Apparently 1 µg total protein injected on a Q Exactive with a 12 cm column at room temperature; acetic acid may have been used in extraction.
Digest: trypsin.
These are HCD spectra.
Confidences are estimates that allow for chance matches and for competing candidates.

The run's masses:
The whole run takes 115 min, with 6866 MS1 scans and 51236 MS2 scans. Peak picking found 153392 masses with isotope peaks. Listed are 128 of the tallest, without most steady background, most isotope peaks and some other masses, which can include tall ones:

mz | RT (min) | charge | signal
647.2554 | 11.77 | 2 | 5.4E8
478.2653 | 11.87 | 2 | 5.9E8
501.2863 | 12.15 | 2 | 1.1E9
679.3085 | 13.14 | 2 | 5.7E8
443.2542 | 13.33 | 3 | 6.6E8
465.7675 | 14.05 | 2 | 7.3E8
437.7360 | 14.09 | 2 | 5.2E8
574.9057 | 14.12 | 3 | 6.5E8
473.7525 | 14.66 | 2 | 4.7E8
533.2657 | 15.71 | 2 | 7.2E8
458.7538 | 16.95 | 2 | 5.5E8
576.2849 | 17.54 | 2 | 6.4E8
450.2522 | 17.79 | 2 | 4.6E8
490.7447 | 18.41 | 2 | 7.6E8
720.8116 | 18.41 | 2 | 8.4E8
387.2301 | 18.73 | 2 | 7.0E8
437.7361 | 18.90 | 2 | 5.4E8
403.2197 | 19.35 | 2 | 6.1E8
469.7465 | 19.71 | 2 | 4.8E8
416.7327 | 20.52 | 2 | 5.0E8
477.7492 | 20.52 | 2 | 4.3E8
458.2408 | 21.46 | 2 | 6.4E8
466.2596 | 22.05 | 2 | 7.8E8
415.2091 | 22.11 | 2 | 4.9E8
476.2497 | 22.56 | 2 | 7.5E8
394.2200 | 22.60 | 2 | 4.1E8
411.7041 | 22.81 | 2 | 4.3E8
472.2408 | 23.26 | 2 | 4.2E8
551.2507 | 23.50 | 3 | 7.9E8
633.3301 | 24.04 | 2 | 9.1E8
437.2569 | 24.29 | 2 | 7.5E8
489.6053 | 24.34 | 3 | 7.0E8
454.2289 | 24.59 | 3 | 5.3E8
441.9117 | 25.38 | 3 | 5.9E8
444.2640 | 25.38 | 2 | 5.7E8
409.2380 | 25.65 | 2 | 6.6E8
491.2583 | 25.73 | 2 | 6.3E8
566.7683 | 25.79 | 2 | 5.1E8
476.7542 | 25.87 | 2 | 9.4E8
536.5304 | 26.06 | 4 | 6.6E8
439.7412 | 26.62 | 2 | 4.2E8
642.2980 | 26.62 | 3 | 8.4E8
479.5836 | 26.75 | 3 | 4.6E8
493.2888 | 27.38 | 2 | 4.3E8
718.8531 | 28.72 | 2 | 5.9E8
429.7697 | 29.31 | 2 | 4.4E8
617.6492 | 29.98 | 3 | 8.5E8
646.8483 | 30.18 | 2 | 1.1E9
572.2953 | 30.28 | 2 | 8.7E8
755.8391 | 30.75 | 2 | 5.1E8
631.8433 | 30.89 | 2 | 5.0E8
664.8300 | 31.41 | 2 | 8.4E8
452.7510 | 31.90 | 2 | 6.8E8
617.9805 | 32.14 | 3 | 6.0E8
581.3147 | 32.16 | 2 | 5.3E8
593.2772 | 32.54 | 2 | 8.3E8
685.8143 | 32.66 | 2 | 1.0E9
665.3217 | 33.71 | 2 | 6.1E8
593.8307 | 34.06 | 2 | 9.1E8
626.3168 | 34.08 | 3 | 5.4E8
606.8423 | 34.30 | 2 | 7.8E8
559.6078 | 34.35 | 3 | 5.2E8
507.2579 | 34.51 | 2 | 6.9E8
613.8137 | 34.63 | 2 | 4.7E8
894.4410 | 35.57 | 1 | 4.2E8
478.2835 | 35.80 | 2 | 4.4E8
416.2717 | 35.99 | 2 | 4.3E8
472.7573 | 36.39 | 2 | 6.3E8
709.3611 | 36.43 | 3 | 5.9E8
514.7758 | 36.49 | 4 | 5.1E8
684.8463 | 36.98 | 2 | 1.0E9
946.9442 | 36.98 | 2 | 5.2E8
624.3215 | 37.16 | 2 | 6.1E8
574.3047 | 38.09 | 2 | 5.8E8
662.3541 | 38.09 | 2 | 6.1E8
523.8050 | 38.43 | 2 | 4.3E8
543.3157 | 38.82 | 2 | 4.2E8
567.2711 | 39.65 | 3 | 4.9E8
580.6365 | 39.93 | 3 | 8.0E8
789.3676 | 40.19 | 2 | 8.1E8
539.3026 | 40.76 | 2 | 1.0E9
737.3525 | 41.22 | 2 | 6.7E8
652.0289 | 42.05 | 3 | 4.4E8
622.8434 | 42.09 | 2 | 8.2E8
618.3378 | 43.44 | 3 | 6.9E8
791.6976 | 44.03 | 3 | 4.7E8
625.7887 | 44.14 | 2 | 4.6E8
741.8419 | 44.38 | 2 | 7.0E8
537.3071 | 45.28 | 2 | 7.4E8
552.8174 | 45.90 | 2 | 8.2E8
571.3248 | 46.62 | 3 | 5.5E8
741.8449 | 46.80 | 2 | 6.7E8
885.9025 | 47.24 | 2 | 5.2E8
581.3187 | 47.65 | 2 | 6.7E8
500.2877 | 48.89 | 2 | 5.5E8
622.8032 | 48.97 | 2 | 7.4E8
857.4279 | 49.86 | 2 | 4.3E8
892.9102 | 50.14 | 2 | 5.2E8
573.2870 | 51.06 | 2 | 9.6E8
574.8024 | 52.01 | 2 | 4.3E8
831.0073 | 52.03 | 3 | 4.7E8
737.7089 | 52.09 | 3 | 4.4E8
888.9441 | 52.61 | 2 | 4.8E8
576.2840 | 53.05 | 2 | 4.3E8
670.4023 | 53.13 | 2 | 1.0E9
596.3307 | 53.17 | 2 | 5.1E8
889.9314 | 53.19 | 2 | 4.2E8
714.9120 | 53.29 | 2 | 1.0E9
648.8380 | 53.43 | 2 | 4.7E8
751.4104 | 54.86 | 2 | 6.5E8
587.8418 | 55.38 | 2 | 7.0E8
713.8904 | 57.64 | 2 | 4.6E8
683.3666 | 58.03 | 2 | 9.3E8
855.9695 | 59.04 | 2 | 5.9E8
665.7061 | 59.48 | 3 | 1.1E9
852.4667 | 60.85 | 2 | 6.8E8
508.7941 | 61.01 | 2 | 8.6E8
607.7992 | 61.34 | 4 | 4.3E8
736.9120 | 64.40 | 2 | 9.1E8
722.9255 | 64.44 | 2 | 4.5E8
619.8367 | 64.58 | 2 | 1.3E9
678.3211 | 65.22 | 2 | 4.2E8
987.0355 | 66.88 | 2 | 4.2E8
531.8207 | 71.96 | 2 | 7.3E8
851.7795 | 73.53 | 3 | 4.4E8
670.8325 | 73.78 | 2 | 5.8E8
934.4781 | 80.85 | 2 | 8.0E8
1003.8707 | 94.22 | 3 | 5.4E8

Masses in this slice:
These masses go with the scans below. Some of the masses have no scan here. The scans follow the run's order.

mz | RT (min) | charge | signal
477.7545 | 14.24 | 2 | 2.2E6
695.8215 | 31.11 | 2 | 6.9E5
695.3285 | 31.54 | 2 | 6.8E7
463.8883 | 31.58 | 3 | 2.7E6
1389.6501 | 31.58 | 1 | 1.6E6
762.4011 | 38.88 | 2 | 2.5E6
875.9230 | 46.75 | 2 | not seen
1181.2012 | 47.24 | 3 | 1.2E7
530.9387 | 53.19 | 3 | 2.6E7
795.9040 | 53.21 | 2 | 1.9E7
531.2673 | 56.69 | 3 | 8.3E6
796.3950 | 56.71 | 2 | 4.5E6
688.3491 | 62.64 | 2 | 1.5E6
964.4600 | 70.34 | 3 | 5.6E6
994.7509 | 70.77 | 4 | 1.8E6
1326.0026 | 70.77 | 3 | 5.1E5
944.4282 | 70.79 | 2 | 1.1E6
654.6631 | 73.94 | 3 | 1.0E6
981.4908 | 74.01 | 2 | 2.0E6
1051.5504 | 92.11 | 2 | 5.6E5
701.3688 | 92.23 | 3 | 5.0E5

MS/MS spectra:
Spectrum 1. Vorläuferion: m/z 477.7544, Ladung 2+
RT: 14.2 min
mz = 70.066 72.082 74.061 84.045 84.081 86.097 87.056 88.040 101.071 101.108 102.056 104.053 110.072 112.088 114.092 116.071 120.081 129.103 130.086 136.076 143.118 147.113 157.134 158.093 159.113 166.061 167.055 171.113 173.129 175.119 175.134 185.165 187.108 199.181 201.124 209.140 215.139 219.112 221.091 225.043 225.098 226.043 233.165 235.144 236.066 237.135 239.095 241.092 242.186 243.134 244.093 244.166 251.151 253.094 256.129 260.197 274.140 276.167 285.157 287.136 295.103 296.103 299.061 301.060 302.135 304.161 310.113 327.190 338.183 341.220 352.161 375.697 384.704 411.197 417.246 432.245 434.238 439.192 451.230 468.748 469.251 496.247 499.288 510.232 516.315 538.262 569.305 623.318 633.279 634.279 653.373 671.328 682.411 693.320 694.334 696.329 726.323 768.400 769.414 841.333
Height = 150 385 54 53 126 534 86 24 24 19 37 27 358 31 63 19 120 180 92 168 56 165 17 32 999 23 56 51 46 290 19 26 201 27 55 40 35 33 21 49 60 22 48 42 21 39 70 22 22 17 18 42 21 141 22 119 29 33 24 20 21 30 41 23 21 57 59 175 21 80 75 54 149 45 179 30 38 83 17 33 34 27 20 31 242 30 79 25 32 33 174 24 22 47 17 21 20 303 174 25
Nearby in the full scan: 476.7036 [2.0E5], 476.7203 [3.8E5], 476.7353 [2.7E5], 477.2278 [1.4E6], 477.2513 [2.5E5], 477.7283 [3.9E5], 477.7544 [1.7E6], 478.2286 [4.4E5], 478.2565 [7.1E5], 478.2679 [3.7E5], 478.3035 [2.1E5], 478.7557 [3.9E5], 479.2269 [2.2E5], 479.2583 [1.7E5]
Candidate peptides:
1. SVDHVLER (99%)
Peak identities: 72.082 -> imm. V; 84.045 -> imm. E-H2O; 86.097 -> imm. L/I; 88.040 -> imm. D; 102.056 -> imm. E; 110.072 -> imm. H; 112.088 -> imm. R-NH3; 158.093 -> y1-NH3; 159.113 -> a2; 175.119 -> y1; 187.108 -> b2; 209.140 -> int HV-CO; 215.139 -> int LE-CO; 225.098 -> int DH-CO; 237.135 -> int HV; 243.134 -> int LE; 253.094 -> int DH; 274.140 -> a3; 287.136 -> y2-NH3; 302.135 -> b3; 304.161 -> y2; 327.190 -> y5^2+; 352.161 -> int VDH; 375.697 -> y6-H2O^2+; 384.704 -> y6^2+; 411.197 -> a4; 417.246 -> y3; 434.238 -> y7^2+; 439.192 -> b4; 451.230 -> int VDHV; 468.748 -> parent-H2O^2+; 469.251 -> parent-H2O^2+ isotope; 499.288 -> y4-NH3; 516.315 -> y4; 538.262 -> b5; 653.373 -> y5; 768.400 -> y6

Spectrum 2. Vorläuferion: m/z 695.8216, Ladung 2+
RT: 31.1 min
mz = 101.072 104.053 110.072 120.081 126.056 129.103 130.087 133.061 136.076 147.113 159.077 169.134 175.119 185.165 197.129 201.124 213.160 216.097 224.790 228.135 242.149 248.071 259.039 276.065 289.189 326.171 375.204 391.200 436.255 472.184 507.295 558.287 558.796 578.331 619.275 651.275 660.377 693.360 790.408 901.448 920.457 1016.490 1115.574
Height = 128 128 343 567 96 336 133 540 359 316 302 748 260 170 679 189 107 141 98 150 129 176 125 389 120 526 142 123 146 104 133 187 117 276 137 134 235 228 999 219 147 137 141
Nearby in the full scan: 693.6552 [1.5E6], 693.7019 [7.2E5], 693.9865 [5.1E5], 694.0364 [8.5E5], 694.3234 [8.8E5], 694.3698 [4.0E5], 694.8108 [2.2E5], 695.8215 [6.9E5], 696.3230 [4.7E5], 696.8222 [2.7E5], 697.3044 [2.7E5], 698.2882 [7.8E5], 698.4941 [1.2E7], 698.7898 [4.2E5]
Candidate peptides:
1. DC(cam)PVEPN(deam)AAFAAK (99%)
Peak identities: 120.081 -> imm. F; 129.103 -> y1-H2O; 130.087 -> y1-NH3; 147.113 -> y1; 201.124 -> y2-NH3; 248.071 -> a2; 276.065 -> b2; 289.189 -> y3; 326.171 -> int PVE; 436.255 -> y4; 472.184 -> b4; 507.295 -> y5; 558.287 -> y11^2+; 578.331 -> y6; 693.360 -> y7; 790.408 -> y8; 901.448 -> y9-H2O; 1115.574 -> y11

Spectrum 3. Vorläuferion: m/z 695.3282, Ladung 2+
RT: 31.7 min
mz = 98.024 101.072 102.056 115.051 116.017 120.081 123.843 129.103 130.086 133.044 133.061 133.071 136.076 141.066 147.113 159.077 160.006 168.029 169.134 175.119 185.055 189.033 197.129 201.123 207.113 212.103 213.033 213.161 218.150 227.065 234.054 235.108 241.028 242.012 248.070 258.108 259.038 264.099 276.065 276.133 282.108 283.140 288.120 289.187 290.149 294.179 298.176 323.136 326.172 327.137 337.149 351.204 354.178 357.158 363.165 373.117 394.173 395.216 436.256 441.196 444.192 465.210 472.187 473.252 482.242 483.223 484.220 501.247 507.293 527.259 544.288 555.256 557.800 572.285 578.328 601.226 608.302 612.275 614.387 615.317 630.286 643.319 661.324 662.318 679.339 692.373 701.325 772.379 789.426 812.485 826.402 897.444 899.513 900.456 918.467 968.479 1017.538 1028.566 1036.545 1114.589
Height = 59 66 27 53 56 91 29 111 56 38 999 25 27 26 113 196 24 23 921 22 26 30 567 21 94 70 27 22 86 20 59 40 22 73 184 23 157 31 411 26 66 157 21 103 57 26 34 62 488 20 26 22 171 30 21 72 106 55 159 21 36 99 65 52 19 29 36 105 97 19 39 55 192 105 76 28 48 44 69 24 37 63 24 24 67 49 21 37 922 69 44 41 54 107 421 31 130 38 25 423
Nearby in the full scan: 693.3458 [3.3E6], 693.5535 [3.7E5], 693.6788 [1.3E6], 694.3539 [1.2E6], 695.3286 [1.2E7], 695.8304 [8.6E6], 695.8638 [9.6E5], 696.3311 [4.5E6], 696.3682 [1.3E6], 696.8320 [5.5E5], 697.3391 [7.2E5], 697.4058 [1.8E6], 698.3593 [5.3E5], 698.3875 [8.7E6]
Compared with scan 2, the neutral mass is about 0.99 Da lighter. Shared peaks include scan 2's b2, b4, y1, y3, y4, y5 and y6. Moved by the same mass, divided by the ion's charge: that scan's y7 to 692.373, y8 to 789.426, y11 to 1114.589, y11^2+ to 557.800.
Candidate peptides:
1. DC(cam)PVEPNAAFAAK (99%)
Peak identities: 102.056 -> imm. E; 120.081 -> imm. F; 129.103 -> y1-H2O; 130.086 -> y1-NH3; 133.044 -> imm. C(cam); 147.113 -> y1; 201.123 -> y2-NH3; 218.150 -> y2; 248.070 -> a2; 276.065 -> b2; 283.140 -> int PNA; 289.187 -> y3; 290.149 -> int AAF; 326.172 -> int PVE; 354.178 -> int PNAA; 357.158 -> int C(cam)PV; 373.117 -> b3; 395.216 -> y8^2+; 436.256 -> y4; 444.192 -> a4; 472.187 -> b4; 501.247 -> int PNAAF; 507.293 -> y5; 557.800 -> y11^2+; 572.285 -> int PNAAFA; 578.328 -> y6; 601.226 -> b5; 608.302 -> int PVEPNA; 692.373 -> y7; 789.426 -> y8; 900.456 -> y9-H2O; 918.467 -> y9; 1017.538 -> y10; 1114.589 -> y11

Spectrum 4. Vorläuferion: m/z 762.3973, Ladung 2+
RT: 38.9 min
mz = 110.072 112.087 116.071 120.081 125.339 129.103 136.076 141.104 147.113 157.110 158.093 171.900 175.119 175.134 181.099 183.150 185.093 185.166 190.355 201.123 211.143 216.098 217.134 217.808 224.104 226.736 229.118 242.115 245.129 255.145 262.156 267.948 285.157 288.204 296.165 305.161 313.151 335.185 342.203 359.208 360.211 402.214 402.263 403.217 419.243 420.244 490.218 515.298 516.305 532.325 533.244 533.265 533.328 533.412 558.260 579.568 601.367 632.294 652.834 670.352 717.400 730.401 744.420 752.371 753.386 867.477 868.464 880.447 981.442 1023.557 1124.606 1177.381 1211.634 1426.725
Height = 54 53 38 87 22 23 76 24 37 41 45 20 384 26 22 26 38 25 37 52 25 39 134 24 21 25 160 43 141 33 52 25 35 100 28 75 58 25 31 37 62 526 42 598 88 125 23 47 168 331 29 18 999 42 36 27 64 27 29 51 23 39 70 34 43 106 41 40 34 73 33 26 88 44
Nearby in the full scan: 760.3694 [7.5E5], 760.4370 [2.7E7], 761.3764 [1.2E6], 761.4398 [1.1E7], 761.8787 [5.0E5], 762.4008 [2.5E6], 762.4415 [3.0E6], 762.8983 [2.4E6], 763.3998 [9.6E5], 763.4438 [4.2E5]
Candidate peptides:
1. PSGASTGVHEALELR (99%)
Peak identities: 110.072 -> imm. H; 112.087 -> imm. R-NH3; 157.110 -> y1-H2O; 158.093 -> y1-NH3; 175.119 -> y1; 185.093 -> b2; 216.098 -> int SGA; 224.104 -> b3-H2O; 242.115 -> b3; 285.157 -> a4; 288.204 -> y2; 313.151 -> b4; 558.260 -> b7; 601.367 -> y5; 670.352 -> y13^2+; 730.401 -> y6; 753.386 -> parent-H2O^2+; 867.477 -> y7; 1023.557 -> y9; 1124.606 -> y10; 1211.634 -> y11; 1426.725 -> y14

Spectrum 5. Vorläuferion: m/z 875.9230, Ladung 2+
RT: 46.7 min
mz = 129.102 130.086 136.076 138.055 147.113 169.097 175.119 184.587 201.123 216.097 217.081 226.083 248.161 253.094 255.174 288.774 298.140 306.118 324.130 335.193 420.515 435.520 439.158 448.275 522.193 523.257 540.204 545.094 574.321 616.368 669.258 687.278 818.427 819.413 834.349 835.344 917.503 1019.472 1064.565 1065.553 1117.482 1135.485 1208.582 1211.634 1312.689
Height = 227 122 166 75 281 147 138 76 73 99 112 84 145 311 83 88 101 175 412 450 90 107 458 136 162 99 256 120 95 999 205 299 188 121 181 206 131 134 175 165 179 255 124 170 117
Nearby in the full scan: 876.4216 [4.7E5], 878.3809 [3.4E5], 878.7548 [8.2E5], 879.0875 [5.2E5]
Candidate peptides:
1. DAHDTFFVSDPAISTK (99%)
Peak identities: 129.102 -> y1-H2O; 130.086 -> y1-NH3; 147.113 -> y1; 169.097 -> int PA; 201.123 -> int IS; 217.081 -> int DT; 248.161 -> y2; 253.094 -> int HD; 306.118 -> b3-H2O; 324.130 -> b3; 335.193 -> y3; 439.158 -> b4; 448.275 -> y4; 522.193 -> b5-H2O; 540.204 -> b5; 616.368 -> y6; 669.258 -> b6-H2O; 687.278 -> b6; 818.427 -> y8; 834.349 -> b7; 917.503 -> y9; 1064.565 -> y10; 1135.485 -> b10; 1211.634 -> y11; 1312.689 -> y12

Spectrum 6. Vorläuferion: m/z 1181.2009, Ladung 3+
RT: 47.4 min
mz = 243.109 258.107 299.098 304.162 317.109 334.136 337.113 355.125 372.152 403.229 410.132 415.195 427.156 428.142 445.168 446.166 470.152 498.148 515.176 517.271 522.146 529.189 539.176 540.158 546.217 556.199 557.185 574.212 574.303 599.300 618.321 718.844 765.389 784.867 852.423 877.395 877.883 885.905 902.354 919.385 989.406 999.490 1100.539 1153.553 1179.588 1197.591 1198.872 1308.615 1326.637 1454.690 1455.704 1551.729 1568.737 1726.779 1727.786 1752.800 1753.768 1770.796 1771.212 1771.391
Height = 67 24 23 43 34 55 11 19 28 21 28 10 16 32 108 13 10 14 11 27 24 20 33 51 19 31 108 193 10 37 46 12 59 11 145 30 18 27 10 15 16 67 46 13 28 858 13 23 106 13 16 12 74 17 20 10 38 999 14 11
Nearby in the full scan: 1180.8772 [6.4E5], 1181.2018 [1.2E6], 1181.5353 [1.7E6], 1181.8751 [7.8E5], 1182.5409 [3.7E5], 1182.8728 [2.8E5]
Candidate peptides:
1. M(ox)ADQNNAIQC(cam)DQDAAQPKQYGGIEGPTSQYVK (30%)
2. another sequence or form (70%)
Peak identities: 304.162 -> y5-NH3^2+; 618.321 -> y12^2+

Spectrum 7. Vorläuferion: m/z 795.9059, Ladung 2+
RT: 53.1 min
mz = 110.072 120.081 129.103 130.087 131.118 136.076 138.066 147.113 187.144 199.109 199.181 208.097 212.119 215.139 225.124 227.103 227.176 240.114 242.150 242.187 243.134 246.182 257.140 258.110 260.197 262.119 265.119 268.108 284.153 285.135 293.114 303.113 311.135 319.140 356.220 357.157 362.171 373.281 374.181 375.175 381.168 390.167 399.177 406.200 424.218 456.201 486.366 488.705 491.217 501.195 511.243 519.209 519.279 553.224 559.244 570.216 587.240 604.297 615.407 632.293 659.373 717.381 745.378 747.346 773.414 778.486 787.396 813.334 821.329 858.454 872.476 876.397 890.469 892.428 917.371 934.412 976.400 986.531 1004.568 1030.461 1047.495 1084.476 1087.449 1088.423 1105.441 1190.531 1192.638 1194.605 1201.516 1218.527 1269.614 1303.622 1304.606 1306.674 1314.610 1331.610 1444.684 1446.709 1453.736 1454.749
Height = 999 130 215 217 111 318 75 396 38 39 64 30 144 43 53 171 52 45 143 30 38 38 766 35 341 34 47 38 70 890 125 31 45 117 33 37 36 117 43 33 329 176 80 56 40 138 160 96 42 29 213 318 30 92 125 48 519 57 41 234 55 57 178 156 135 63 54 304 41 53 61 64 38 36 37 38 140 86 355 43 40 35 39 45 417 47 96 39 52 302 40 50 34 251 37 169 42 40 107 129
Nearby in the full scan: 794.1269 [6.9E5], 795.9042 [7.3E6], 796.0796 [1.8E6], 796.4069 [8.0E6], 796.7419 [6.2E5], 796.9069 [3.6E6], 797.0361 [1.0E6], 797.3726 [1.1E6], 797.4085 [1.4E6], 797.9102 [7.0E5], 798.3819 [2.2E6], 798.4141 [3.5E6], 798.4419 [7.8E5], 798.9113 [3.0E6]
Candidate peptides:
1. HFNGMPEYELLIK (99%)
Peak identities: 110.072 -> imm. H; 120.081 -> imm. F; 129.103 -> y1-H2O; 130.087 -> y1-NH3; 136.076 -> imm. Y; 147.113 -> y1; 199.109 -> int PE-CO; 199.181 -> int LL-CO; 215.139 -> int EL-CO; 225.124 -> int EL-H2O; 227.103 -> int PE; 227.176 -> int LL; 242.187 -> y2-H2O; 243.134 -> int EL; 257.140 -> a2; 260.197 -> y2; 262.119 -> int FN; 265.119 -> int EY-CO; 285.135 -> b2; 293.114 -> int EY; 303.113 -> int NGM; 319.140 -> int FNG; 356.220 -> int ELL; 373.281 -> y3; 381.168 -> b3-H2O; 390.167 -> int PEY; 399.177 -> b3; 406.200 -> int YEL; 456.201 -> b4; 486.366 -> y4; 488.705 -> b8^2+; 519.209 -> int PEYE; 519.279 -> int YELL; 553.224 -> b9^2+; 559.244 -> a5; 570.216 -> b5-NH3; 587.240 -> b5; 615.407 -> y5; 632.293 -> int PEYEL; 745.378 -> int PEYELL; 787.396 -> parent-NH3^2+; 813.334 -> b7; 976.400 -> b8; 1004.568 -> y8; 1088.423 -> b9-NH3; 1105.441 -> b9; 1190.531 -> a10; 1192.638 -> y10; 1218.527 -> b10; 1303.622 -> a11; 1306.674 -> y11; 1331.610 -> b11; 1444.684 -> b12; 1453.736 -> y12; 1454.749 -> y12 isotope

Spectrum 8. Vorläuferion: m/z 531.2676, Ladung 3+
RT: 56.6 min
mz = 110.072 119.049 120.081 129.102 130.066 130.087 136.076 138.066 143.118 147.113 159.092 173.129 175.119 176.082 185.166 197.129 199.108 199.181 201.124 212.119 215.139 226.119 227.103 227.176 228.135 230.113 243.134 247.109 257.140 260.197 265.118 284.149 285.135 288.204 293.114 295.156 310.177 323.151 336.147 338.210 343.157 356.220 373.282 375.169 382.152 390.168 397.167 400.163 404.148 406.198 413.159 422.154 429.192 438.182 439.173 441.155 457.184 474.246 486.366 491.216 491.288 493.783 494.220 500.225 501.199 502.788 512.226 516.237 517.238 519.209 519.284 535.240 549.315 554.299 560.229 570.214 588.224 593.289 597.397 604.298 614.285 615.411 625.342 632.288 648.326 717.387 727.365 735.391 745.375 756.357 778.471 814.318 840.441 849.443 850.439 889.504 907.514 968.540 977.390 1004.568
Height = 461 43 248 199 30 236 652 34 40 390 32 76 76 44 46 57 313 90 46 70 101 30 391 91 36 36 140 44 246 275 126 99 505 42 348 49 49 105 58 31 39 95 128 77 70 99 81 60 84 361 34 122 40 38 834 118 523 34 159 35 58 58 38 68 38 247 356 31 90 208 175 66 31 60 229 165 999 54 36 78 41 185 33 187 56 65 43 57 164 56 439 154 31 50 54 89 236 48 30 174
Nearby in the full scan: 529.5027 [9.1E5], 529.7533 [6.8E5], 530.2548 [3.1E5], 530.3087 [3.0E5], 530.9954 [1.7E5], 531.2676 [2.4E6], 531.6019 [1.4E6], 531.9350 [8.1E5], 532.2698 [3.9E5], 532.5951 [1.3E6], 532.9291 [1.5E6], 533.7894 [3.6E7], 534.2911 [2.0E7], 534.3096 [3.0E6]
Compared with scan 7, the neutral mass is about 0.98 Da heavier. Recurring here: scan 7's b2, y1, y2, y3, y4, y5 and y8. Moved by the same mass: that scan's b3 to 400.163, b4 to 457.184, b5 to 588.224, b7 to 814.318, b8 to 977.390.
Candidate peptides:
1. HFN(deam)GMPEYELLIK (99%)
Peak identities: 110.072 -> imm. H; 120.081 -> imm. F; 129.102 -> y1-H2O; 130.087 -> y1-NH3; 136.076 -> imm. Y; 147.113 -> y1; 199.108 -> int PE-CO; 199.181 -> int LL-CO; 215.139 -> int EL-CO; 227.103 -> int PE; 227.176 -> int LL; 243.134 -> int EL; 257.140 -> a2; 260.197 -> y2; 265.118 -> int EY-CO; 285.135 -> b2; 293.114 -> int EY; 338.210 -> int ELL-H2O; 356.220 -> int ELL; 373.282 -> y3; 382.152 -> b3-H2O; 390.168 -> int PEY; 400.163 -> b3; 404.148 -> int EYE-H2O; 406.198 -> int YEL; 422.154 -> int EYE; 429.192 -> a4; 439.173 -> b4-H2O; 457.184 -> b4; 486.366 -> y4; 493.783 -> y8-H2O^2+; 502.788 -> y8^2+; 519.209 -> int PEYE; 519.284 -> int YELL; 535.240 -> int EYEL; 560.229 -> a5; 570.214 -> b5-H2O; 588.224 -> b5; 597.397 -> y5-H2O; 615.411 -> y5; 745.375 -> int PEYELL; 778.471 -> y6; 814.318 -> b7; 889.504 -> y7-H2O; 907.514 -> y7; 977.390 -> b8; 1004.568 -> y8

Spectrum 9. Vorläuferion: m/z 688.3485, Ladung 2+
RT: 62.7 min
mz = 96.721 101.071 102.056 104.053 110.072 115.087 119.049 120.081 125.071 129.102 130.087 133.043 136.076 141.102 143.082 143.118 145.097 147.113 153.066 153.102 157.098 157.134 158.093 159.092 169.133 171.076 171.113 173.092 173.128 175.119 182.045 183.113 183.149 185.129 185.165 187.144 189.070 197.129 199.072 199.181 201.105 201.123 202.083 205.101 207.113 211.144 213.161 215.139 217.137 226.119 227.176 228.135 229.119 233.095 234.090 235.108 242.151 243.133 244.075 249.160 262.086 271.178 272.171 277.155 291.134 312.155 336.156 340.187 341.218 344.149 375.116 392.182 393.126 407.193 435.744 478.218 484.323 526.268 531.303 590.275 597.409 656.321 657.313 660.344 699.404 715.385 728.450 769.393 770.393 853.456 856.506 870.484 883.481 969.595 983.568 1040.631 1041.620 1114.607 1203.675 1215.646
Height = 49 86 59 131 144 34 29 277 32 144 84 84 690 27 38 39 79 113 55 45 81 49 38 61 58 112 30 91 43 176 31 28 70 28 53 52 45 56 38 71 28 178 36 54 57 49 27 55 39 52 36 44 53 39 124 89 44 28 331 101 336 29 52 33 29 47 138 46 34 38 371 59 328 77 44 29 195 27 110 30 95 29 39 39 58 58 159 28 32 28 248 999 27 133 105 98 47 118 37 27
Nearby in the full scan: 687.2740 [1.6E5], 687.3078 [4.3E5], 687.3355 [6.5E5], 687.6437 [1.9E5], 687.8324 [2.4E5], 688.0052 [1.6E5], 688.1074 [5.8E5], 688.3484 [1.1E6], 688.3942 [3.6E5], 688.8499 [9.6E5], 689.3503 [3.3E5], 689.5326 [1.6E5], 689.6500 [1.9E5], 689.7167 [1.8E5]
Candidate peptides:
1. C(cam)TMIPIEWVAR (99%)
Peak identities: 102.056 -> imm. E; 104.053 -> imm. M; 133.043 -> a1; 158.093 -> y1-NH3; 159.092 -> imm. W; 175.119 -> y1; 234.090 -> a2; 244.075 -> b2-H2O; 262.086 -> b2; 340.187 -> int PIE; 375.116 -> b3-H2O; 393.126 -> b3; 435.744 -> y7^2+; 526.268 -> int PIEW; 531.303 -> y4; 660.344 -> y5; 853.456 -> y7-NH3; 870.484 -> y7; 983.568 -> y8; 1114.607 -> y9; 1215.646 -> y10

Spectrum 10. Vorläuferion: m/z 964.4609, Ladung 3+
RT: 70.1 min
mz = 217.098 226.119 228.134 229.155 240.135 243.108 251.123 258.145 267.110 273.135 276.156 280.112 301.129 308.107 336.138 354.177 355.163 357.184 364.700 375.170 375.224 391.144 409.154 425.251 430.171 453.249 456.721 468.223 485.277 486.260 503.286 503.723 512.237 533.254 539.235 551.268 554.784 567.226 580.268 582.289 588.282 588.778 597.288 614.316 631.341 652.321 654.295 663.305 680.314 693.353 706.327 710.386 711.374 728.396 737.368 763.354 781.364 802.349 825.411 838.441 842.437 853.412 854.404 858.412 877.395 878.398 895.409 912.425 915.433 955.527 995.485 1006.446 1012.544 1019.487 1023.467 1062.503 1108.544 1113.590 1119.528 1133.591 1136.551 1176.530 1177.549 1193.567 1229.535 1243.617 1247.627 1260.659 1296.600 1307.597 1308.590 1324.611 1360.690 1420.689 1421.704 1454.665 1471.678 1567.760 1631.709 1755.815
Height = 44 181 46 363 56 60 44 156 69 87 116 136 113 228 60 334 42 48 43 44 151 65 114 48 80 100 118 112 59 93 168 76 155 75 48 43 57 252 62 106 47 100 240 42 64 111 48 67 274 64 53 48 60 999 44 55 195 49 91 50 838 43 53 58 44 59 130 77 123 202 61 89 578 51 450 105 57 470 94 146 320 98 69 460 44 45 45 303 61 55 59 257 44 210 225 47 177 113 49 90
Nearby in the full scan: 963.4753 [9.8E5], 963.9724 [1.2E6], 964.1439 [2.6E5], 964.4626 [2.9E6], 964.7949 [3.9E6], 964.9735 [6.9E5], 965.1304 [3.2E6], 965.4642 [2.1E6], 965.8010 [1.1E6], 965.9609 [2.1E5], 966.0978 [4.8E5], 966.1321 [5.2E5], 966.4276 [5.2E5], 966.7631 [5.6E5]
Candidate peptides:
1. NWEHITNQIGMFC(cam)FTGINPQQVEK (99%)
Peak identities: 226.119 -> int PQ; 228.134 -> int IN; 243.108 -> int NQ; 258.145 -> y2-H2O; 267.110 -> int EH; 273.135 -> a2; 276.156 -> y2; 280.112 -> int FC(cam)-CO; 301.129 -> b2; 308.107 -> int FC(cam); 336.138 -> int GMF; 354.177 -> int PQQ; 364.700 -> y6^2+; 375.224 -> y3; 391.144 -> int C(cam)FT-H2O; 409.154 -> int C(cam)FT; 430.171 -> b3; 453.249 -> int INPQ; 468.223 -> int NPQQ; 485.277 -> y4-H2O; 486.260 -> y4-NH3; 503.286 -> y4; 503.723 -> b8-NH3^2+; 512.237 -> b8^2+; 539.235 -> a4; 567.226 -> b4; 582.289 -> int PQQVE; 588.282 -> b10-H2O^2+; 588.778 -> b10-NH3^2+; 597.288 -> b10^2+; 614.316 -> y5-NH3; 631.341 -> y5; 652.321 -> a5; 654.295 -> b11-NH3^2+; 680.314 -> b5; 710.386 -> y6-H2O; 711.374 -> y6-NH3; 728.396 -> y6; 763.354 -> b6-H2O; 781.364 -> b6; 825.411 -> y7-NH3; 842.437 -> y7; 877.395 -> b7-H2O; 895.409 -> b7; 955.527 -> y8; 1006.446 -> b8-NH3; 1012.544 -> y9; 1023.467 -> b8; 1113.590 -> y10; 1119.528 -> b9-NH3; 1136.551 -> b9; 1193.567 -> b10; 1260.659 -> y11; 1307.597 -> b11-NH3; 1308.590 -> b11-NH3 isotope; 1324.611 -> b11; 1420.689 -> y12; 1421.704 -> y12 isotope; 1454.665 -> b12-NH3; 1471.678 -> b12; 1567.760 -> y13; 1631.709 -> b13; 1755.815 -> y15

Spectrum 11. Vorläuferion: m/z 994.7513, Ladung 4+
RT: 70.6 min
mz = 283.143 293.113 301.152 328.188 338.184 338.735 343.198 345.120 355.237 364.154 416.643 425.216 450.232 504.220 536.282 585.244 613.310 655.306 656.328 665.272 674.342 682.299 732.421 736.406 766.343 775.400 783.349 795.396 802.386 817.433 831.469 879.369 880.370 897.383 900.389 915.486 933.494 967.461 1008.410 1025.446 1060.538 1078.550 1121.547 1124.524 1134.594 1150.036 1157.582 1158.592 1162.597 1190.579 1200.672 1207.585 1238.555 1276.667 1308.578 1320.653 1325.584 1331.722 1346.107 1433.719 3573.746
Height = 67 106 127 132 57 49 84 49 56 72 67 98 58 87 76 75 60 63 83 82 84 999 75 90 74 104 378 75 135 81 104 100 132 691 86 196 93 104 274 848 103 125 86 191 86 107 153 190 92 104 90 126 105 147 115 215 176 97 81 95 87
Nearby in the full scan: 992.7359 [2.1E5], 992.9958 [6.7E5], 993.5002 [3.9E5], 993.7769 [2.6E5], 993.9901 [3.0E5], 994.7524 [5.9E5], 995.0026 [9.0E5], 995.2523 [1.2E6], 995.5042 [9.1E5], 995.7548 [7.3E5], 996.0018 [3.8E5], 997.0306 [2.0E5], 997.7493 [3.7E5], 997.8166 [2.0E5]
Candidate peptides:
1. IVDSGTTQLYEISNPVVGEHLVTVVSNVQNTPC(cam)SYR (99%)
Peak identities: 283.143 -> int VSN-H2O; 293.113 -> int YE; 301.152 -> int VSN; 328.188 -> b3; 338.184 -> y2; 343.198 -> int TQL; 425.216 -> y3; 504.220 -> y8-H2O^2+; 585.244 -> y4; 656.328 -> b7-H2O; 665.272 -> y5-NH3; 674.342 -> b7; 682.299 -> y5; 783.349 -> y6; 802.386 -> b8; 879.369 -> y7-H2O; 880.370 -> y7-NH3; 897.383 -> y7; 915.486 -> b9; 1008.410 -> y8-NH3; 1025.446 -> y8; 1060.538 -> b10-H2O; 1078.550 -> b10; 1121.547 -> y20-NH3^2+; 1124.524 -> y9; 1190.579 -> b11-NH3; 1207.585 -> b11; 1238.555 -> y10; 1276.667 -> b24^2+; 1308.578 -> y11-NH3; 1320.653 -> b12; 1325.584 -> y11

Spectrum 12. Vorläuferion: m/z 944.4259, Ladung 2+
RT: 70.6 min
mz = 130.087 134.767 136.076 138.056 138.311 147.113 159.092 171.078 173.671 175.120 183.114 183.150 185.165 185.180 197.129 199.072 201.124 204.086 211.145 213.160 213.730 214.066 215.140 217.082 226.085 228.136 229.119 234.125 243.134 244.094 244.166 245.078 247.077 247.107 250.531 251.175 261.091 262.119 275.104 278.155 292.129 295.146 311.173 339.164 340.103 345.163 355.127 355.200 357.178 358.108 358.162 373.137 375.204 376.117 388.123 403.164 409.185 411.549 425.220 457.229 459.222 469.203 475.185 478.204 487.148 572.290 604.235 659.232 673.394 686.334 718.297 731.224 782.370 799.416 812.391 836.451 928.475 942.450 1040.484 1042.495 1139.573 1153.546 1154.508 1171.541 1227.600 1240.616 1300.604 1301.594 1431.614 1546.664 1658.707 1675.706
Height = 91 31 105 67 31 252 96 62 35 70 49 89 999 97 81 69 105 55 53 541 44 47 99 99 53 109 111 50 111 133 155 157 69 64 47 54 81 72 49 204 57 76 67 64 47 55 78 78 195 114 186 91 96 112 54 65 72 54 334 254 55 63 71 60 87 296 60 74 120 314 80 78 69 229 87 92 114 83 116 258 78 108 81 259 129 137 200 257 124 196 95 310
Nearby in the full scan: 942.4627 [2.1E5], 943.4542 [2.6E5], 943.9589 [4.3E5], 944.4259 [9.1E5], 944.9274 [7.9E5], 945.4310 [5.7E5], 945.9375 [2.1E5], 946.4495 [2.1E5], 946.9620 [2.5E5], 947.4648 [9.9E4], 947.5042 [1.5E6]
Candidate peptides:
1. VIEDMEENELNFFMK (90%)
Peak identities: 130.087 -> y1-NH3; 147.113 -> y1; 185.165 -> a2; 213.160 -> b2; 215.140 -> int IE-CO; 217.082 -> int ED-CO; 228.136 -> int LN; 234.125 -> int NF-CO; 243.134 -> int IE; 244.094 -> int EN; 245.078 -> int ED; 247.077 -> int DM; 261.091 -> int ME; 262.119 -> int NF; 278.155 -> y2; 295.146 -> int FF; 339.164 -> int NEL-H2O; 355.127 -> int EEN-H2O; 357.178 -> int NEL; 358.108 -> int EDM-H2O; 358.162 -> int IED; 373.137 -> int EEN; 375.204 -> int LNF; 376.117 -> int EDM; 409.185 -> int NFF; 425.220 -> y3; 457.229 -> b4; 572.290 -> y4; 686.334 -> y5; 799.416 -> y6; 928.475 -> y7; 1042.495 -> y8; 1153.546 -> y9-H2O; 1154.508 -> y9-NH3; 1171.541 -> y9; 1300.604 -> y10; 1431.614 -> y11; 1546.664 -> y12; 1675.706 -> y13

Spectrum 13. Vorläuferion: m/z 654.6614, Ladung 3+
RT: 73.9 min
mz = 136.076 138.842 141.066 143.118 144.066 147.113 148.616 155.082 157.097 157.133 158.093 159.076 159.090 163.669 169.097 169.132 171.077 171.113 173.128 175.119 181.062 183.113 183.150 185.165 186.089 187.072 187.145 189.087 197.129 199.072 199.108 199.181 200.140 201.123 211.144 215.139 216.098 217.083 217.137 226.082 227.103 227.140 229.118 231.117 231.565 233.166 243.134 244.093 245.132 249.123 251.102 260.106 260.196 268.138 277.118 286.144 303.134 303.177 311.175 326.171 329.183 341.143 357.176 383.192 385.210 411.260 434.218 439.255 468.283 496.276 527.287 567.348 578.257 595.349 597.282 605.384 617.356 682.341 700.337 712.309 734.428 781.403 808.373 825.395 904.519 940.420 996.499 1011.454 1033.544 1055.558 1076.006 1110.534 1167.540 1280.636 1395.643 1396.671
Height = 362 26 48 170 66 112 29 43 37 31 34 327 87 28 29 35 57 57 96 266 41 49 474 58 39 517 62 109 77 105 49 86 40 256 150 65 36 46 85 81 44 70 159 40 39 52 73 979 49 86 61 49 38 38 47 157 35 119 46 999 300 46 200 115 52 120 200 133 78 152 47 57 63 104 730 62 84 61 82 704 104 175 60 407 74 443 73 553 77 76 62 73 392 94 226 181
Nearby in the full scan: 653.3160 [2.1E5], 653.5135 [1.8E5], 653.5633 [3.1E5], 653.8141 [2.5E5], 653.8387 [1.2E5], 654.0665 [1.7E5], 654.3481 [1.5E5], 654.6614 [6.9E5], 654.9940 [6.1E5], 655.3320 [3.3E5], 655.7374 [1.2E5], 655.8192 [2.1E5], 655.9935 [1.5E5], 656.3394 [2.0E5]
Candidate peptides:
1. DAGIPIDIGVADIDYMQR (99%)
Peak identities: 136.076 -> imm. Y; 143.118 -> int GI-CO; 157.097 -> int GV; 158.093 -> y1-NH3; 159.076 -> a2; 171.113 -> int GI; 175.119 -> y1; 183.150 -> int IP-CO; 187.072 -> b2; 201.123 -> int ID-CO; 211.144 -> int IP; 216.098 -> a3; 226.082 -> b3-H2O; 229.118 -> int ID; 244.093 -> b3; 260.106 -> int MQ; 303.177 -> y2; 326.171 -> int PID; 329.183 -> a4; 357.176 -> b4; 385.210 -> int DIGV; 434.218 -> y3; 439.255 -> int IPID; 496.276 -> int PIDIG; 595.349 -> int PIDIGV; 597.282 -> y4; 682.341 -> b7; 712.309 -> y5; 808.373 -> y6-NH3; 825.395 -> y6; 940.420 -> y7; 1011.454 -> y8; 1110.534 -> y9; 1167.540 -> y10; 1280.636 -> y11; 1395.643 -> y12

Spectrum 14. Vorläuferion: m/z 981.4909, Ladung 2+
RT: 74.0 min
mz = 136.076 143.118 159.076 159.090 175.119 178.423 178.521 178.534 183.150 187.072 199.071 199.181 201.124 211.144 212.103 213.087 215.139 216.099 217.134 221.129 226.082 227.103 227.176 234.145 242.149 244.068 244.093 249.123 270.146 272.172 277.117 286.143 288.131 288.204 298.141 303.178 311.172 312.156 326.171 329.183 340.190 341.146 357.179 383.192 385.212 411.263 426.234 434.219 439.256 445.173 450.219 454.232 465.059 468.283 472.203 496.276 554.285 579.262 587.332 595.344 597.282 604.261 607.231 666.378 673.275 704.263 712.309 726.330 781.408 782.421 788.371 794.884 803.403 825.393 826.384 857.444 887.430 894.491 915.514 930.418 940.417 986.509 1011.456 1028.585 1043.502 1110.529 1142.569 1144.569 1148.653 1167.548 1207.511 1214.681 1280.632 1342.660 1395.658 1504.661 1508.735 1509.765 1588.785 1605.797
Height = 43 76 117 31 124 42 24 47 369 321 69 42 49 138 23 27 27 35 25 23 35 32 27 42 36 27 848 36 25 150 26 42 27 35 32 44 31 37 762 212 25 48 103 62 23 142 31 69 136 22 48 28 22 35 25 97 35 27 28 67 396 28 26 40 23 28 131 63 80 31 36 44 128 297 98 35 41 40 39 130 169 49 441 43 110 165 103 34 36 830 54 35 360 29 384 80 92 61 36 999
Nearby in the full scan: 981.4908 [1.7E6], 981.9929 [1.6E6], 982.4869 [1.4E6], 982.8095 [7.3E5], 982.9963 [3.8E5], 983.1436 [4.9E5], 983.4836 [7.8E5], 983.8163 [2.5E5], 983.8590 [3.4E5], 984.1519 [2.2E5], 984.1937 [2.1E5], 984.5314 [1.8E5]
Same neutral mass as scan 13, at another charge and at about the same time. The peaks in common include scan 13's y5, y6, y7, y8, y9, y10, y11 and y12.
Candidate peptides:
1. DAGIPIDIGVADIDYMQR (99%)
Peak identities: 136.076 -> imm. Y; 159.076 -> a2; 175.119 -> y1; 183.150 -> int IP-CO; 187.072 -> b2; 211.144 -> int IP; 216.099 -> a3; 226.082 -> b3-H2O; 242.149 -> int AGI; 244.093 -> b3; 303.178 -> y2; 326.171 -> int PID; 329.183 -> a4; 357.179 -> b4; 426.234 -> a5; 434.219 -> y3; 439.256 -> int IPID; 454.232 -> b5; 496.276 -> int PIDIG; 595.344 -> int PIDIGV; 597.282 -> y4; 712.309 -> y5; 794.884 -> y14-NH3^2+; 803.403 -> y14^2+; 825.393 -> y6; 940.417 -> y7; 1011.456 -> y8; 1110.529 -> y9; 1167.548 -> y10; 1280.632 -> y11; 1395.658 -> y12; 1508.735 -> y13; 1605.797 -> y14
Probable second peptide in the scan: FTGGDENVVIGFFESESK/2 at m/z 981.46, with 234.145 -> y2; 249.123 -> b2; 450.219 -> y4; 579.262 -> y5; 726.330 -> y6; 930.418 -> y8; 1043.502 -> y9; 1142.569 -> y10

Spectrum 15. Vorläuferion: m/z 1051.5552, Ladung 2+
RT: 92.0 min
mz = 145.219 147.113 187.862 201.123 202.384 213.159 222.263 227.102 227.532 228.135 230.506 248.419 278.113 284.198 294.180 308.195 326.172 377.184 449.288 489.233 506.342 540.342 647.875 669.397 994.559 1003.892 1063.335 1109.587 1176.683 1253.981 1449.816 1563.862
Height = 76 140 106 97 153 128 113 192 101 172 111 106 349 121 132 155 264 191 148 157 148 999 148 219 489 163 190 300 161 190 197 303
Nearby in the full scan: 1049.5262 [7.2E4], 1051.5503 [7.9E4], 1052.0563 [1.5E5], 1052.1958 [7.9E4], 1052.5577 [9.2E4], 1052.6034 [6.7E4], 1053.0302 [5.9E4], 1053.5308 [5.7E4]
Candidate peptides:
1. GGYVEFLNLDPEVYVLFK (90%)
Peak identities: 147.113 -> y1; 278.113 -> b3; 294.180 -> y2; 326.172 -> int LDP; 377.184 -> b4; 489.233 -> int PEVY; 506.342 -> y4; 669.397 -> y5; 994.559 -> y8; 1109.587 -> y9; 1449.816 -> y12

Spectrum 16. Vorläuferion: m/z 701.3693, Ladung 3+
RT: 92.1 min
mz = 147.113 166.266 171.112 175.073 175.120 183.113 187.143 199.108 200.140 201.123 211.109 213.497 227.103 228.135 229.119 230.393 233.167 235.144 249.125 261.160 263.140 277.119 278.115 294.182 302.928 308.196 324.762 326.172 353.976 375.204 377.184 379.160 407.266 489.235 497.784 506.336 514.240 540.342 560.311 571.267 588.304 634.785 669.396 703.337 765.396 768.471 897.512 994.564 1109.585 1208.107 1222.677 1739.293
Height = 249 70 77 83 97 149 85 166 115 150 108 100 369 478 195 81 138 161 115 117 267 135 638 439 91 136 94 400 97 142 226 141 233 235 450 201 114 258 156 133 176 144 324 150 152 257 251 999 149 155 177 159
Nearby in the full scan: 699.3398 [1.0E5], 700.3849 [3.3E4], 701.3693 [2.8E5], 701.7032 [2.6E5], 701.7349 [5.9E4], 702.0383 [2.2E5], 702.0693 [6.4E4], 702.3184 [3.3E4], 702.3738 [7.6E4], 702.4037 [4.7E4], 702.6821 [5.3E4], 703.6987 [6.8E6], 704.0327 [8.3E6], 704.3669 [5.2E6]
Same neutral mass as scan 15, at another charge and at about the same time. The peaks in common include scan 15's b3, b4, y1, y2, y4, y5, y8 and y9.
Candidate peptides:
1. GGYVEFLNLDPEVYVLFK (99%)
Peak identities: 147.113 -> y1; 199.108 -> int PE-CO; 200.140 -> int LN-CO; 201.123 -> int VE-CO; 211.109 -> int VE-H2O; 227.103 -> int PE; 228.135 -> int LN; 229.119 -> int VE; 233.167 -> int FL-CO; 235.144 -> int YV-CO; 249.125 -> int EF-CO; 261.160 -> int FL; 263.140 -> int YV; 277.119 -> int EF; 278.115 -> b3; 294.182 -> y2; 326.172 -> int LDP; 375.204 -> int FLN; 377.184 -> b4; 407.266 -> y3; 489.235 -> int PEVY; 497.784 -> y8^2+; 506.336 -> y4; 588.304 -> int PEVYV; 669.396 -> y5; 768.471 -> y6; 897.512 -> y7; 994.564 -> y8; 1109.585 -> y9; 1222.677 -> y10

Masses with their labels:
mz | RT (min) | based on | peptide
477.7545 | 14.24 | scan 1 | SVDHVLER
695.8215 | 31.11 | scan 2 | DC(cam)PVEPN(deam)AAFAAK
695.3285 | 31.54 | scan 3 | DC(cam)PVEPNAAFAAK
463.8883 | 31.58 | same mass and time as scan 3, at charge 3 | DC(cam)PVEPNAAFAAK
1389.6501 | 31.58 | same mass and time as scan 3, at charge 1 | DC(cam)PVEPNAAFAAK
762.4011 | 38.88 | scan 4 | PSGASTGVHEALELR
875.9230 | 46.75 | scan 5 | DAHDTFFVSDPAISTK
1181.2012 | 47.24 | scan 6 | M(ox)ADQNNAIQC(cam)DQDAAQPKQYGGIEGPTSQYVK (only a guess)
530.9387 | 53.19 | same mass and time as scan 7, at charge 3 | HFNGMPEYELLIK
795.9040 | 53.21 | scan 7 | HFNGMPEYELLIK
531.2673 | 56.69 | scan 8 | HFN(deam)GMPEYELLIK
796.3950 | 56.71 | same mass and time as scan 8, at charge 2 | HFN(deam)GMPEYELLIK
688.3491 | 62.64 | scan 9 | C(cam)TMIPIEWVAR
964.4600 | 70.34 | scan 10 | NWEHITNQIGMFC(cam)FTGINPQQVEK
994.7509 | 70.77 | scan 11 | IVDSGTTQLYEISNPVVGEHLVTVVSNVQNTPC(cam)SYR
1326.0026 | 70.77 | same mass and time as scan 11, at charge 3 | IVDSGTTQLYEISNPVVGEHLVTVVSNVQNTPC(cam)SYR
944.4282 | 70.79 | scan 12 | VIEDMEENELNFFMK
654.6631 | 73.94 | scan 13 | DAGIPIDIGVADIDYMQR
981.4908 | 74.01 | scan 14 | DAGIPIDIGVADIDYMQR
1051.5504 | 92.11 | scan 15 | GGYVEFLNLDPEVYVLFK
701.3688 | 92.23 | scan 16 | GGYVEFLNLDPEVYVLFK